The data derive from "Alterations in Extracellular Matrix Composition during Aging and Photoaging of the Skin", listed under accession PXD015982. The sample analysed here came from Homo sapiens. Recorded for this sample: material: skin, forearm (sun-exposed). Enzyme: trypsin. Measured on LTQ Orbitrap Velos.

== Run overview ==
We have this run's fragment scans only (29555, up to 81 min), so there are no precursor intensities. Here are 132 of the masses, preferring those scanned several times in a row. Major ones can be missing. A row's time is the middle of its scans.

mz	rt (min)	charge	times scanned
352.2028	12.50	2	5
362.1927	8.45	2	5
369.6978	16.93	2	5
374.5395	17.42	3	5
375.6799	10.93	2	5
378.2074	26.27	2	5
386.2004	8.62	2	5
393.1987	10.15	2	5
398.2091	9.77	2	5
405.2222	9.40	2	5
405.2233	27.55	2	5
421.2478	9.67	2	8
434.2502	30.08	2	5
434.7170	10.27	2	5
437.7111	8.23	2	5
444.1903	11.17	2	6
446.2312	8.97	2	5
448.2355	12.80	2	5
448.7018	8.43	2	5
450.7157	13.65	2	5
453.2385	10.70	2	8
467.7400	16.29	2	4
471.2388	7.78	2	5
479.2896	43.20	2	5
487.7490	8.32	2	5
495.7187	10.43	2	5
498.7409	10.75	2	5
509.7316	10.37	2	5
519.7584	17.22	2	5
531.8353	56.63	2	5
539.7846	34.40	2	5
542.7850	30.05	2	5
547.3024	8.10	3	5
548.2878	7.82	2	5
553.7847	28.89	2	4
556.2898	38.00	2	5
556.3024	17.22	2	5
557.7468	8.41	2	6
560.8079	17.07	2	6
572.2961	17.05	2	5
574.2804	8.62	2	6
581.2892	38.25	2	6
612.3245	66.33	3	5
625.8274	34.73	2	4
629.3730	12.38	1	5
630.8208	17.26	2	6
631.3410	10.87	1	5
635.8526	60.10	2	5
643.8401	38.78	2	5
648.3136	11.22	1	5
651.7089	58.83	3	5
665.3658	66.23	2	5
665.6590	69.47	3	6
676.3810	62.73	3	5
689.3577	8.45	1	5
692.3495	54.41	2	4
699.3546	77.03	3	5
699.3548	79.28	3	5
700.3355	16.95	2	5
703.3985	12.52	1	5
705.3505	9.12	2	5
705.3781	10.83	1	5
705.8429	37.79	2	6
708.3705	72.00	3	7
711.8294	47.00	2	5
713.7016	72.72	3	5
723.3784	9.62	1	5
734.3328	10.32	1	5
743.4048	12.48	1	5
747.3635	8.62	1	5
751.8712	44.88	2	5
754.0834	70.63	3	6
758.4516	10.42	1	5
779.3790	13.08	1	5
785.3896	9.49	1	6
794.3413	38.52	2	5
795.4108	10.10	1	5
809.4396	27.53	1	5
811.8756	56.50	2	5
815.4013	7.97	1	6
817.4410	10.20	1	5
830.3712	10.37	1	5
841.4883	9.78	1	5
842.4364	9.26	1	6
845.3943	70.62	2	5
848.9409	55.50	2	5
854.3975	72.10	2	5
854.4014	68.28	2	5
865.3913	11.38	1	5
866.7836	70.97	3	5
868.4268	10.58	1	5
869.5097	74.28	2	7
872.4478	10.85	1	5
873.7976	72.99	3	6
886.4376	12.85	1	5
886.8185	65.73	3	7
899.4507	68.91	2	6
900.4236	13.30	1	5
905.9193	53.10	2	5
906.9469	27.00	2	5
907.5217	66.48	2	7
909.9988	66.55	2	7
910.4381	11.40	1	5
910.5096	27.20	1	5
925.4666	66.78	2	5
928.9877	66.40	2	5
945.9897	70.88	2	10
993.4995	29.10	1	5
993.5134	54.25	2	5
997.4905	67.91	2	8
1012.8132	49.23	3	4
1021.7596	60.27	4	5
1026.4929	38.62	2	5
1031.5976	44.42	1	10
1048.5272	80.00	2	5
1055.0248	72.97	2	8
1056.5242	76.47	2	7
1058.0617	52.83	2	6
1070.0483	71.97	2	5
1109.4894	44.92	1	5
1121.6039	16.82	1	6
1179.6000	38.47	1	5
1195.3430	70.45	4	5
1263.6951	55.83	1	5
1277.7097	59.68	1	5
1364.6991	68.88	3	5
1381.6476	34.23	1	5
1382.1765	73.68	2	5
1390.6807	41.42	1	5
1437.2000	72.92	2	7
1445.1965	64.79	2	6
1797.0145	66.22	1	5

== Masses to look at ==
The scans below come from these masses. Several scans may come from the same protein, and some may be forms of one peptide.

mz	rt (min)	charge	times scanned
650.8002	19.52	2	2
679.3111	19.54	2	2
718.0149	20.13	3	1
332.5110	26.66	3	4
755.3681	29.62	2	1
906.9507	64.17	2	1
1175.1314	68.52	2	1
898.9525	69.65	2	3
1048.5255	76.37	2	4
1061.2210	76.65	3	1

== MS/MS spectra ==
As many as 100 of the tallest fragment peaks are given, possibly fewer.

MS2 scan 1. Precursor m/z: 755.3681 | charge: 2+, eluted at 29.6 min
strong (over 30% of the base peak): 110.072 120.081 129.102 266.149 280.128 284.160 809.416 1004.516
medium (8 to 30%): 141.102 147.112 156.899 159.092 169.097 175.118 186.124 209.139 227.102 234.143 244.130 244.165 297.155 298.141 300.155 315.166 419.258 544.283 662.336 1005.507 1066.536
Putative peptide: KDAEAWFNEK(+57.02)SK, likely
Protein: Keratin, type I cytoskeletal 10 (KRT10, P13645) (or a close relative), if the peptide is right
What each peak is: 129.10 -> y1-18; 809.42 -> y6; 120.08 -> imm F; 419.26 -> y3; 147.11 -> y1; 1066.54 -> y8; 315.17 -> b3; 159.09 -> imm W; 227.10 -> b2-17; 297.16 -> b3-18; 298.14 -> b3-17; 244.13 -> b2; 234.14 -> y2; 662.34 -> y5

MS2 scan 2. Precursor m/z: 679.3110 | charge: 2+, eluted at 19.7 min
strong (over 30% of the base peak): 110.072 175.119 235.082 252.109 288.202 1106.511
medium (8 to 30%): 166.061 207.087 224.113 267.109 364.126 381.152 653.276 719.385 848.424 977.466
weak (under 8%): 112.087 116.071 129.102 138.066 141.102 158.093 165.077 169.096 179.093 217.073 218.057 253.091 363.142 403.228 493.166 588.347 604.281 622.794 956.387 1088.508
Putative peptide: NHEEEMK(+57.02)DLR, likely
Protein: Keratin, type I cytoskeletal 10 (KRT10, P13645) (or a close relative), if the peptide is right
What each peak is: 288.20 -> y2; 235.08 -> b2-17; 110.07 -> imm H; 252.11 -> b2; 175.12 -> y1; 1106.51 -> y8; 977.47 -> y7; 364.13 -> b3-17; 848.42 -> y6; 224.11 -> a2; 381.15 -> b3; 719.39 -> y5; 267.11 -> int(HE); 158.09 -> y1-17; 1088.51 -> y8-18; 112.09 -> imm R-17; 403.23 -> y3; 588.35 -> y4; 493.17 -> b4-17; 363.14 -> b3-18

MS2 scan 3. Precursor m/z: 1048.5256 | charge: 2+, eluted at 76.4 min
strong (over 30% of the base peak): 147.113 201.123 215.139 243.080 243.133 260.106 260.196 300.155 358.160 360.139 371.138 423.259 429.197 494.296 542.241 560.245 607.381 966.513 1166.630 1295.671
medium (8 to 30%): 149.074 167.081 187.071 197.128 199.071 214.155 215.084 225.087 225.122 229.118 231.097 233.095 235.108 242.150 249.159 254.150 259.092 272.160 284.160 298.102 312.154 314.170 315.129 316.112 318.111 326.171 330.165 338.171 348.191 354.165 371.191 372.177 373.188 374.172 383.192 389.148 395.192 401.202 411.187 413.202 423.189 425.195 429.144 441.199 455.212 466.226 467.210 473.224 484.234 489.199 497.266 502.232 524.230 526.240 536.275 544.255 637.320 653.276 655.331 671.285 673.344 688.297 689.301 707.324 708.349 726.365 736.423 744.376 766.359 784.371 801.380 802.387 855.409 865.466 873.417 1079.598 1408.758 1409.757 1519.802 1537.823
Putative peptide: ADLEMQIESLTEELAYLK, confident
Protein: Keratin, type I cytoskeletal 10 (KRT10, P13645) (or a close relative)
What each peak is: 300.16 -> b3; 429.20 -> b4; 494.30 -> y4; 423.26 -> y3; 260.20 -> y2; 1295.67 -> y11; 358.16 -> int(DLE); 371.14 -> int(EMQ-18); 607.38 -> y5; 966.51 -> y8; 360.14 -> int(TEE); 1166.63 -> y10; 147.11 -> y1; 411.19 -> b4-18; 401.20 -> a4; 1409.76 -> y12 isotope; 736.42 -> y6; 187.07 -> b2; 1408.76 -> y12; 473.22 -> int(LTEE); 354.17 -> int(EEL-18); 389.15 -> int(EMQ); 688.30 -> b6; 272.16 -> a3; 348.19 -> int(LAY); 372.18 -> int(EEL); 865.47 -> y7; 502.23 -> int(LEMQ); 374.17 -> int(LEM); 373.19 -> int(MQI); 312.15 -> int(IES-18); 314.17 -> int(ELA); 1079.60 -> y9; 801.38 -> b7; 330.17 -> int(IES); 371.19 -> int(QIE); 489.20 -> int(DLEM)

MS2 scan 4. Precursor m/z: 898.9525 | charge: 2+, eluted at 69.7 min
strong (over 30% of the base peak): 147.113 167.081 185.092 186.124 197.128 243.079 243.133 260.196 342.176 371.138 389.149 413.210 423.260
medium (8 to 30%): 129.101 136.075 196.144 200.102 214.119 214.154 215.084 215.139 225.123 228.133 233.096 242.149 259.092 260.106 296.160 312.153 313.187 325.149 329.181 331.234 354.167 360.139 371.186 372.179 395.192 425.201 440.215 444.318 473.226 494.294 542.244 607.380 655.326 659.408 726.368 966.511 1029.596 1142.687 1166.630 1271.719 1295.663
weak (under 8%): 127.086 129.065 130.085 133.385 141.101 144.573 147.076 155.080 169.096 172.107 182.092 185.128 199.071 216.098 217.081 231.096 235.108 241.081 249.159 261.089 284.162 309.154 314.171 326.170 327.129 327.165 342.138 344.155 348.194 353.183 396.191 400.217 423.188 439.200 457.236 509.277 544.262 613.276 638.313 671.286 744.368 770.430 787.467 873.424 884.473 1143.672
Compared with scan 3, the neutral mass is about 299.15 Da lighter. Recurring here: scan 3's y1, y2, y3, y4, y5, y8, y10 and y11. Shifted by that mass: scan 3's b6 to 389.15 (b3 here).
Putative peptide: EMQIESLTEELAYLK, confident
Protein: Keratin, type I cytoskeletal 10 (KRT10, P13645) (or a close relative)
What each peak is: 371.14 -> b3-18; 243.08 -> b2-18; 260.20 -> y2; 389.15 -> b3; 147.11 -> y1; 423.26 -> y3; 494.29 -> y4; 233.10 -> a2; 360.14 -> int(TEE); 966.51 -> y8; 1166.63 -> y10; 607.38 -> y5; 136.08 -> imm Y; 129.10 -> y1-18; 1295.66 -> y11; 354.17 -> int(EEL-18); 473.23 -> int(LTEE); 296.16 -> int(ELA-18); 372.18 -> int(EEL); 130.09 -> y1-17; 314.17 -> int(ELA); 348.19 -> int(LAY); 261.09 -> b2

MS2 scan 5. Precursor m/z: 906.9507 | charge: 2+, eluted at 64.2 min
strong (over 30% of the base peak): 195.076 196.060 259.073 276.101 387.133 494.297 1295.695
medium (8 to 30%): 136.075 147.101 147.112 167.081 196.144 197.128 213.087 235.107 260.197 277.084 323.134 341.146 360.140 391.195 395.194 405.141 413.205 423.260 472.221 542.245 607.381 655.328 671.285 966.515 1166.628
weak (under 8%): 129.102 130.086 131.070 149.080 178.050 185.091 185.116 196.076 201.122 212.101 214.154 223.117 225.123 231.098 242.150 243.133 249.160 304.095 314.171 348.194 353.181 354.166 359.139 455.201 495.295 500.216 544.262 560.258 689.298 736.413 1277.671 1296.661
Relative to scan 4, this peptide measures about 16.00 Da heavier. The peaks in common include that scan's y1, y2, y3, y4, y5, y8 and y10. Moved by the same mass: that scan's b2 to 277.08, b3 to 405.14.
Putative peptide: EM(+15.99)QIESLTEELAYLK, confident
Protein: Keratin, type I cytoskeletal 10 (KRT10, P13645) (or a close relative)
What each peak is: 387.13 -> b3-18; 259.07 -> b2-18; 276.10 -> int(M(+15.99)Q); 494.30 -> y4; 423.26 -> y3; 277.08 -> b2; 405.14 -> b3; 213.09 -> b2-64; 260.20 -> y2; 1166.63 -> y10; 341.15 -> b3-64; 360.14 -> int(TEE); 607.38 -> y5; 136.08 -> imm Y; 966.52 -> y8; 147.11 -> y1; 235.11 -> int(AY); 1277.67 -> y11-18; 500.22 -> b4-18; 214.15 -> int(QI-28); 231.10 -> int(TE); 348.19 -> int(LAY); 129.10 -> y1-18; 736.41 -> y6; 314.17 -> int(ELA); 130.09 -> y1-17; 242.15 -> int(QI); 201.12 -> int(SL); 225.12 -> int(IE-18); 243.13 -> int(IE)

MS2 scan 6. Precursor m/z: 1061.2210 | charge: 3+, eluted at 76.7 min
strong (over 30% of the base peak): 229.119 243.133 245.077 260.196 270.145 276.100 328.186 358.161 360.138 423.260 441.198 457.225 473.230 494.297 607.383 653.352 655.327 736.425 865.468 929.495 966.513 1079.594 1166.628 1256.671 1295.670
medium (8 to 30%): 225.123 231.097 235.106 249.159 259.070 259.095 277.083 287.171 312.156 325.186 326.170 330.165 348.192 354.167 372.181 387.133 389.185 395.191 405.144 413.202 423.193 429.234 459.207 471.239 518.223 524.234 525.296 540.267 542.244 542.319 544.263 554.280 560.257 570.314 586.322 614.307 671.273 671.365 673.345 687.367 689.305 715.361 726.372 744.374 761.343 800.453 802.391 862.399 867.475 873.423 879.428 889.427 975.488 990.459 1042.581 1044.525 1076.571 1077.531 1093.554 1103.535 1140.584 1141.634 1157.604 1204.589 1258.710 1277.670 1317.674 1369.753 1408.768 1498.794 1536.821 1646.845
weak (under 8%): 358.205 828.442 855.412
Compared with scan 5, this peptide measures about 1368.75 Da heavier. The peaks in common include scan 5's y2, y3, y4, y5, y6, y8 and y10.
Putative peptide: VLDELTLTK(+57.02)ADLEM(+15.99)QIESLTEELAYLK, likely
Protein: Keratin, type I cytoskeletal 10 (KRT10, P13645) (or a close relative), if the peptide is right
What each peak is: 1295.67 -> y11; 358.16 -> int(LDE); 966.51 -> y8; 423.26 -> y3; 494.30 -> y4; 328.19 -> b3; 1166.63 -> y10; 457.23 -> b4; 260.20 -> y2; 1256.67 -> b11; 607.38 -> y5; 736.43 -> y6; 653.35 -> b6-18; 865.47 -> y7; 360.14 -> int(TEE); 1079.59 -> y9; 1408.77 -> y12; 1498.79 -> b13; 1277.67 -> y11-18; 459.21 -> int(DELT); 570.31 -> b5; 312.16 -> int(IES-18); 1141.63 -> b10; 389.19 -> int(M(+15.99)QI); 1369.75 -> b12; 330.17 -> int(IES); 429.23 -> a4; 671.37 -> b6; 387.13 -> int(EM(+15.99)Q-18); 867.48 -> b8-18; 542.32 -> a5; 348.19 -> int(LAY); 405.14 -> int(EM(+15.99)Q); 1536.82 -> y13; 1140.58 -> y19-17^2+

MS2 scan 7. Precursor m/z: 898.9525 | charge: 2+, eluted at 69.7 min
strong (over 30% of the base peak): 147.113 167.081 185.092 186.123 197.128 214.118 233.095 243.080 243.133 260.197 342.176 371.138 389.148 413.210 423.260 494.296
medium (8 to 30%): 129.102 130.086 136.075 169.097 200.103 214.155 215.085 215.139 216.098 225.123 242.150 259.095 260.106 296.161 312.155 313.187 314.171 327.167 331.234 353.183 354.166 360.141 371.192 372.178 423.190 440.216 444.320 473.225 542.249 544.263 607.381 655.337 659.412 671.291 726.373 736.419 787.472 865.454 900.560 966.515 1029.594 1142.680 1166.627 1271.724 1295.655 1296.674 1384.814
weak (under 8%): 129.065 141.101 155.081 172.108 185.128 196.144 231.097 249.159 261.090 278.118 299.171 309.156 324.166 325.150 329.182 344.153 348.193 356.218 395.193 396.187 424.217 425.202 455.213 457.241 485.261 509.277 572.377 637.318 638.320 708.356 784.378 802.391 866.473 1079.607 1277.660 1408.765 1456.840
Same precursor as scan 4 and at about the same time. Shared peaks include that scan's b3, y1, y2, y3, y4, y5, y8 and y10.
Putative peptide: EMQIESLTEELAYLK, confident
Protein: Keratin, type I cytoskeletal 10 (KRT10, P13645) (or a close relative)
What each peak is: 371.14 -> b3-18; 243.08 -> b2-18; 389.15 -> b3; 260.20 -> y2; 423.26 -> y3; 233.10 -> a2; 147.11 -> y1; 494.30 -> y4; 966.52 -> y8; 1166.63 -> y10; 354.17 -> int(EEL-18); 130.09 -> y1-17; 136.08 -> imm Y; 353.18 -> int(QIE-18); 607.38 -> y5; 360.14 -> int(TEE); 473.23 -> int(LTEE); 736.42 -> y6; 129.10 -> y1-18; 296.16 -> int(ELA-18); 371.19 -> int(QIE); 314.17 -> int(ELA); 372.18 -> int(EEL); 261.09 -> b2; 348.19 -> int(LAY); 1408.77 -> y12; 1277.66 -> y11-18; 1079.61 -> y9

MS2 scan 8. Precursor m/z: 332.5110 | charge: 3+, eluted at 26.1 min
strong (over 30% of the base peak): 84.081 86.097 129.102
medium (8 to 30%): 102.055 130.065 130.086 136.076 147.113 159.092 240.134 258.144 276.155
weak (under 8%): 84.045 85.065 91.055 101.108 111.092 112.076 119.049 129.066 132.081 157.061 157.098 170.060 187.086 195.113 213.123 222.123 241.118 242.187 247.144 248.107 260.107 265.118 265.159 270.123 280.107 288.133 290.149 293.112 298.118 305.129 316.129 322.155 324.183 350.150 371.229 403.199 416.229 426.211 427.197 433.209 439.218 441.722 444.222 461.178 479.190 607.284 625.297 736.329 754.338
Putative peptide: IKEWYEK, confident
Protein: Keratin, type I cytoskeletal 10 (KRT10, P13645) (or a close relative)
What each peak is: 84.08 -> imm K-17; 86.10 -> imm L/I; 129.10 -> y1-18; 136.08 -> imm Y; 130.09 -> y1-17; 147.11 -> y1; 258.14 -> y2-18; 159.09 -> imm W; 102.06 -> imm E; 276.16 -> y2; 439.22 -> y3; 84.05 -> imm E-18; 316.13 -> int(EW); 322.16 -> int(WY-28); 754.34 -> y5; 625.30 -> y4; 265.12 -> int(YE-28); 101.11 -> imm K; 288.13 -> int(EW-28); 298.12 -> int(EW-18); 293.11 -> int(YE); 433.21 -> y6-17^2+; 736.33 -> y5-18; 350.15 -> int(WY); 444.22 -> int(KEW); 479.19 -> int(EWY); 441.72 -> y6^2+; 607.28 -> y4-18; 242.19 -> b2; 461.18 -> int(EWY-18); 371.23 -> b3; 426.21 -> int(KEW-18)

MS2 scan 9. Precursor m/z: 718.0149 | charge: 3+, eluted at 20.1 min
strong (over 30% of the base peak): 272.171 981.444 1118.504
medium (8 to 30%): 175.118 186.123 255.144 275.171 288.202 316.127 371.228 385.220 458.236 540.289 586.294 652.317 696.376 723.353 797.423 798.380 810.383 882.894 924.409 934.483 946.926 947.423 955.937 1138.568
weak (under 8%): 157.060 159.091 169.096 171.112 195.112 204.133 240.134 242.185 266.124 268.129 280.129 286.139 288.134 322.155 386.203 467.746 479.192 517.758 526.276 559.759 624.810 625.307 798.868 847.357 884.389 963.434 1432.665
Against scan 8, the neutral mass is about 1156.51 Da heavier. Shared peaks include scan 8's b2 and b3. Moved by the same mass: that scan's y2 to 1432.67 (y12 here).
Putative peptide: IKEWYEK(+57.02)HGNSHQGEPR, probable
Protein: Keratin, type I cytoskeletal 10 (KRT10, P13645) (or a close relative)
What each peak is: 272.17 -> y2; 981.44 -> y9; 1118.50 -> y10; 458.24 -> y4; 586.29 -> y5; 175.12 -> y1; 723.35 -> y6; 540.29 -> b4-17; 371.23 -> b3; 947.42 -> y15-17^2+; 255.14 -> y2-17; 810.38 -> y7; 798.38 -> y13^2+; 882.89 -> y14-17^2+; 955.94 -> y15^2+; 652.32 -> y11^2+; 316.13 -> int(EW); 946.93 -> y15-18^2+; 288.13 -> int(EW-28); 242.19 -> b2; 963.43 -> y9-18; 1432.67 -> y12; 266.12 -> int(HQ); 559.76 -> y10^2+; 479.19 -> int(EWY); 159.09 -> imm W

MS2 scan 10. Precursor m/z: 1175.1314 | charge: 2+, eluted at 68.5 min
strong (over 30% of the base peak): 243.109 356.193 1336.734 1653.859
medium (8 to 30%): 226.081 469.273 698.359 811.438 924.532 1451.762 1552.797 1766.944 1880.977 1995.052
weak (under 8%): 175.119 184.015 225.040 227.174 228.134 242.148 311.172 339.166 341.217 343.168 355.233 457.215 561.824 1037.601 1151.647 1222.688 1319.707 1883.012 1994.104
Putative peptide: NQILNLTTDNANILLQID(-18.01)NAR, probable
Protein: Keratin, type I cytoskeletal 10 (KRT10, P13645) (or a close relative)
What each peak is: 243.11 -> b2; 356.19 -> b3; 1653.86 -> y15; 1336.73 -> y12; 698.36 -> y6; 924.53 -> y8; 811.44 -> y7; 1880.98 -> y17; 1552.80 -> y14; 226.08 -> b2-17; 469.27 -> b4; 1451.76 -> y13; 1766.94 -> y16; 228.13 -> int(LN); 457.22 -> y4; 1319.71 -> y12-17; 339.17 -> b3-17; 1151.65 -> y10; 1222.69 -> y11; 1037.60 -> y9; 341.22 -> int(ILN); 343.17 -> y3-17; 227.17 -> int(IL); 355.23 -> int(QIL); 175.12 -> y1; 242.15 -> int(QI)

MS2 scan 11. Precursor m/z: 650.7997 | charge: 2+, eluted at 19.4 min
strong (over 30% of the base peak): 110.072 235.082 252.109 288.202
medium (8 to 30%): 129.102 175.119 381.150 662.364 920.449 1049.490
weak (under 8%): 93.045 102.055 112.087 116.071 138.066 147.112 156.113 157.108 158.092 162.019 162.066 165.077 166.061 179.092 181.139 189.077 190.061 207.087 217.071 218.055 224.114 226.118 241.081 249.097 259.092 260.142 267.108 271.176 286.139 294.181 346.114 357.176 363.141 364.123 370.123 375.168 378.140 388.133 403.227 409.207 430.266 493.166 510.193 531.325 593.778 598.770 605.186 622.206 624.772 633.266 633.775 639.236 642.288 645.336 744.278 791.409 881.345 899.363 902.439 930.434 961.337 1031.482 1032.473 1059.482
Putative peptide: NHEEEMKDLR, confident
Protein: Keratin, type I cytoskeletal 10 (KRT10, P13645) (or a close relative)
What each peak is: 288.20 -> y2; 235.08 -> b2-17; 252.11 -> b2; 110.07 -> imm H; 175.12 -> y1; 1049.49 -> y8; 920.45 -> y7; 381.15 -> b3; 662.36 -> y5; 364.12 -> b3-17; 224.11 -> a2; 791.41 -> y6; 271.18 -> y2-17; 267.11 -> int(HE); 622.21 -> b5-17; 1031.48 -> y8-18; 1032.47 -> y8-17; 639.24 -> b5; 158.09 -> y1-17; 403.23 -> y3; 642.29 -> precursor-17^2+; 249.10 -> int(HE-18); 493.17 -> b4-17; 902.44 -> y7-18; 593.78 -> y9^2+; 363.14 -> b3-18; 531.33 -> y4; 259.09 -> int(EE); 510.19 -> b4; 112.09 -> imm R-17; 370.12 -> int(EEE-18); 241.08 -> int(EE-18); 260.14 -> int(MK); 881.35 -> b7-17; 157.11 -> y1-18; 388.13 -> int(EEE); 102.06 -> imm E; 645.34 -> y5-17; 375.17 -> int(MKD)

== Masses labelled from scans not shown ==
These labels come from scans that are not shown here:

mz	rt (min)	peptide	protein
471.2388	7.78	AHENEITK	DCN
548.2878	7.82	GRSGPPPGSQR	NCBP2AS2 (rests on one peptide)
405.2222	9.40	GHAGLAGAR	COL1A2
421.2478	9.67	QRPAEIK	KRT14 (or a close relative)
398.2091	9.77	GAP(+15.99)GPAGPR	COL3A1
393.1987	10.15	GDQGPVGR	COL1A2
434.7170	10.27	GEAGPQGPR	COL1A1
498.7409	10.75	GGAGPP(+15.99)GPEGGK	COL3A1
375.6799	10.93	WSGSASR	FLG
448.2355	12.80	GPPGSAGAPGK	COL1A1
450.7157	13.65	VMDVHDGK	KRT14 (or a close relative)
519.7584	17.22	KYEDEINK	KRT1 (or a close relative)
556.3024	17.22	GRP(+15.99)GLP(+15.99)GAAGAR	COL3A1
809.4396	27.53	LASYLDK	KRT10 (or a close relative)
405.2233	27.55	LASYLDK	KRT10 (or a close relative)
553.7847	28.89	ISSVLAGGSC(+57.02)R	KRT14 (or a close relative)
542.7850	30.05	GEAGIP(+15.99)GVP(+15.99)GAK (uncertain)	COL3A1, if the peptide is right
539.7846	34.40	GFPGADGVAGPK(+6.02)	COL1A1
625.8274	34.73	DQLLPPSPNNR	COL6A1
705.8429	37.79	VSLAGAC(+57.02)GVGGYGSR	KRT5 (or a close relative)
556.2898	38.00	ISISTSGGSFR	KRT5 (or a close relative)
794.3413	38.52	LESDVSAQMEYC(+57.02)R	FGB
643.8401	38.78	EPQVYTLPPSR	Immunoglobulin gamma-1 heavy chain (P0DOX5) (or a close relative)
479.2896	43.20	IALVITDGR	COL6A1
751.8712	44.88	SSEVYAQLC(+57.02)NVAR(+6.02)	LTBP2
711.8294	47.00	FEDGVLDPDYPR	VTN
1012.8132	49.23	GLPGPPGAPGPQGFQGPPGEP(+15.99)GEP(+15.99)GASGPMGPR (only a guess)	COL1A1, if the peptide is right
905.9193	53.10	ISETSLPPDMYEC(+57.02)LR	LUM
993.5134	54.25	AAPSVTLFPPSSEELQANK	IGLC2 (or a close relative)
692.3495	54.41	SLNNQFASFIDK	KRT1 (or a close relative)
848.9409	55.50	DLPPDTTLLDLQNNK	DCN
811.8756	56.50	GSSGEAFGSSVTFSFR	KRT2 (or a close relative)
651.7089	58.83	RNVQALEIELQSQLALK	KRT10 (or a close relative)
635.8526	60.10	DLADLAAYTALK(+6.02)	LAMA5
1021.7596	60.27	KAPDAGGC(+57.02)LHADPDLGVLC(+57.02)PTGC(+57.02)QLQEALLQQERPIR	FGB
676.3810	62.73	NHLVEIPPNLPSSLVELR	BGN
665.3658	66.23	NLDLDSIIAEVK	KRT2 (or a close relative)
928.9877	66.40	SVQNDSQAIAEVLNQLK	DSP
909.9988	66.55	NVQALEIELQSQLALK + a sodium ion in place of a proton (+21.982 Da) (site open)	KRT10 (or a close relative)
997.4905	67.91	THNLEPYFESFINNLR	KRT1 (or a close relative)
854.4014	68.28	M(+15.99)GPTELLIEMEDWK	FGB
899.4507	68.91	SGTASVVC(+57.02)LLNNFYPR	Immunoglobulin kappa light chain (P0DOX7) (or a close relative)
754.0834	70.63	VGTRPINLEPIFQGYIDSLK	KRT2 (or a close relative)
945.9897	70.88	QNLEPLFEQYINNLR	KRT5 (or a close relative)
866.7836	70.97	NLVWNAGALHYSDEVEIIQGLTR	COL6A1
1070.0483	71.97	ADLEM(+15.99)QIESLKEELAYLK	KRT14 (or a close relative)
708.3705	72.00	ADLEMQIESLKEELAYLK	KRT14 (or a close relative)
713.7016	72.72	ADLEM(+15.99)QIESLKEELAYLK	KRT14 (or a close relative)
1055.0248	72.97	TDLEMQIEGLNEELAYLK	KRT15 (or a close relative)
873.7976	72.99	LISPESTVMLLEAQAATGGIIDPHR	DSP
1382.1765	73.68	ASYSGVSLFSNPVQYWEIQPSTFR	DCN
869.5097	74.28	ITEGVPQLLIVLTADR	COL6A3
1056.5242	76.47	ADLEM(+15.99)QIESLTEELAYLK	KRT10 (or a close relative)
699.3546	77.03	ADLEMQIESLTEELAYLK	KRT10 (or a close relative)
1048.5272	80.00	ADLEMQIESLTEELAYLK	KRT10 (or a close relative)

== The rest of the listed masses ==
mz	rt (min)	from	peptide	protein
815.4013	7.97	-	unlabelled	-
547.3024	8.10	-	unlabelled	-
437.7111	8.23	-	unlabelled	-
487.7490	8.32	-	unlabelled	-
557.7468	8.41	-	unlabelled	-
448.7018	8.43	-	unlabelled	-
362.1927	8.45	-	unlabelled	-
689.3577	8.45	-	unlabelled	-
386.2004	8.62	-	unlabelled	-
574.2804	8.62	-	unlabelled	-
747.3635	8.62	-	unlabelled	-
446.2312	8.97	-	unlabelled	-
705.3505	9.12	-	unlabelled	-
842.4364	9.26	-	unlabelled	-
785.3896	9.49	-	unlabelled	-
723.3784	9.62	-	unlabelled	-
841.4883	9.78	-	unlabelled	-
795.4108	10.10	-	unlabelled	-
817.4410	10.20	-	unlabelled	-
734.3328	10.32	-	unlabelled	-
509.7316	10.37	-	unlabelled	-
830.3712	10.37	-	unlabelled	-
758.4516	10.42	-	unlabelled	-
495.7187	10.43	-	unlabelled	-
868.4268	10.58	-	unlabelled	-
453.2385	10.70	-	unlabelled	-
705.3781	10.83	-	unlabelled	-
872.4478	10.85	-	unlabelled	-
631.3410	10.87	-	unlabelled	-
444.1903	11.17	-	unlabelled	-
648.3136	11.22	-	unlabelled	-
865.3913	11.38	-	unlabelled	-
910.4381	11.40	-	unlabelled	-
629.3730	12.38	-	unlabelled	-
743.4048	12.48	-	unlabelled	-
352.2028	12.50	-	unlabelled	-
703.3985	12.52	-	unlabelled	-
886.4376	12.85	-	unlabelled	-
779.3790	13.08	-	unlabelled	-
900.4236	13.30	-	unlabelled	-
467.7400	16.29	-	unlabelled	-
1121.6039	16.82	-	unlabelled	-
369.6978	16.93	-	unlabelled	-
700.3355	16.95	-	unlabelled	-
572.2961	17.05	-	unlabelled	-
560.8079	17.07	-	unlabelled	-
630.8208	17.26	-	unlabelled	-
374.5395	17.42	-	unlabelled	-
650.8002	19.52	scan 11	NHEEEMKDLR	KRT10 (or a close relative)
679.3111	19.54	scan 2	NHEEEMK(+57.02)DLR (uncertain)	KRT10 (or a close relative), if the peptide is right
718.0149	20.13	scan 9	IKEWYEK(+57.02)HGNSHQGEPR	KRT10 (or a close relative)
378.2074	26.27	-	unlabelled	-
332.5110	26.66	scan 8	IKEWYEK	KRT10 (or a close relative)
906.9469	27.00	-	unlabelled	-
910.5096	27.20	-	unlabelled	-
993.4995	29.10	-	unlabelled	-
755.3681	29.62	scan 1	KDAEAWFNEK(+57.02)SK (uncertain)	KRT10 (or a close relative), if the peptide is right
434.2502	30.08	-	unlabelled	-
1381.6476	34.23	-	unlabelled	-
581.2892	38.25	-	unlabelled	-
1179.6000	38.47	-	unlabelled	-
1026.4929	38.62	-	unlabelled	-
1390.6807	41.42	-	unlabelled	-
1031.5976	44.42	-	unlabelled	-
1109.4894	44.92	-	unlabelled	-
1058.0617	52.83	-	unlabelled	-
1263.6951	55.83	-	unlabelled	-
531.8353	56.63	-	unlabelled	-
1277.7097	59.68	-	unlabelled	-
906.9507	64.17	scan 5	EM(+15.99)QIESLTEELAYLK	KRT10 (or a close relative)
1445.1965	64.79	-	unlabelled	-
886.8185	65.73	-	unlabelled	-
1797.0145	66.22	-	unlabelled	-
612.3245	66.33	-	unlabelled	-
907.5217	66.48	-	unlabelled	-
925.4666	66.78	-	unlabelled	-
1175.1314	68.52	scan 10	NQILNLTTDNANILLQID(-18.01)NAR	KRT10 (or a close relative)
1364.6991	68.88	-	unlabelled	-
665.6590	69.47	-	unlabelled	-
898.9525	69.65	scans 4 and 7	EMQIESLTEELAYLK	KRT10 (or a close relative)
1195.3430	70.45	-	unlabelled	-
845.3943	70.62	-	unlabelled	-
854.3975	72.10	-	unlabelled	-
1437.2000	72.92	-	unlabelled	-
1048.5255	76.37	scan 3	ADLEMQIESLTEELAYLK	KRT10 (or a close relative)
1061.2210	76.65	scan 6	VLDELTLTK(+57.02)ADLEM(+15.99)QIESLTEELAYLK (uncertain)	KRT10 (or a close relative), if the peptide is right
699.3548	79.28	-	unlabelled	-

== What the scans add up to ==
- Scans 3, 4, 5, 7, 8, 9, 10 and 11: 6 peptides of Keratin, type I cytoskeletal 10 (KRT10, P13645). These scans cover residues 178-194, 208-228, 267-284 and 286-295 of its 584 residues. Scans 1, 2 and 6 may belong here too.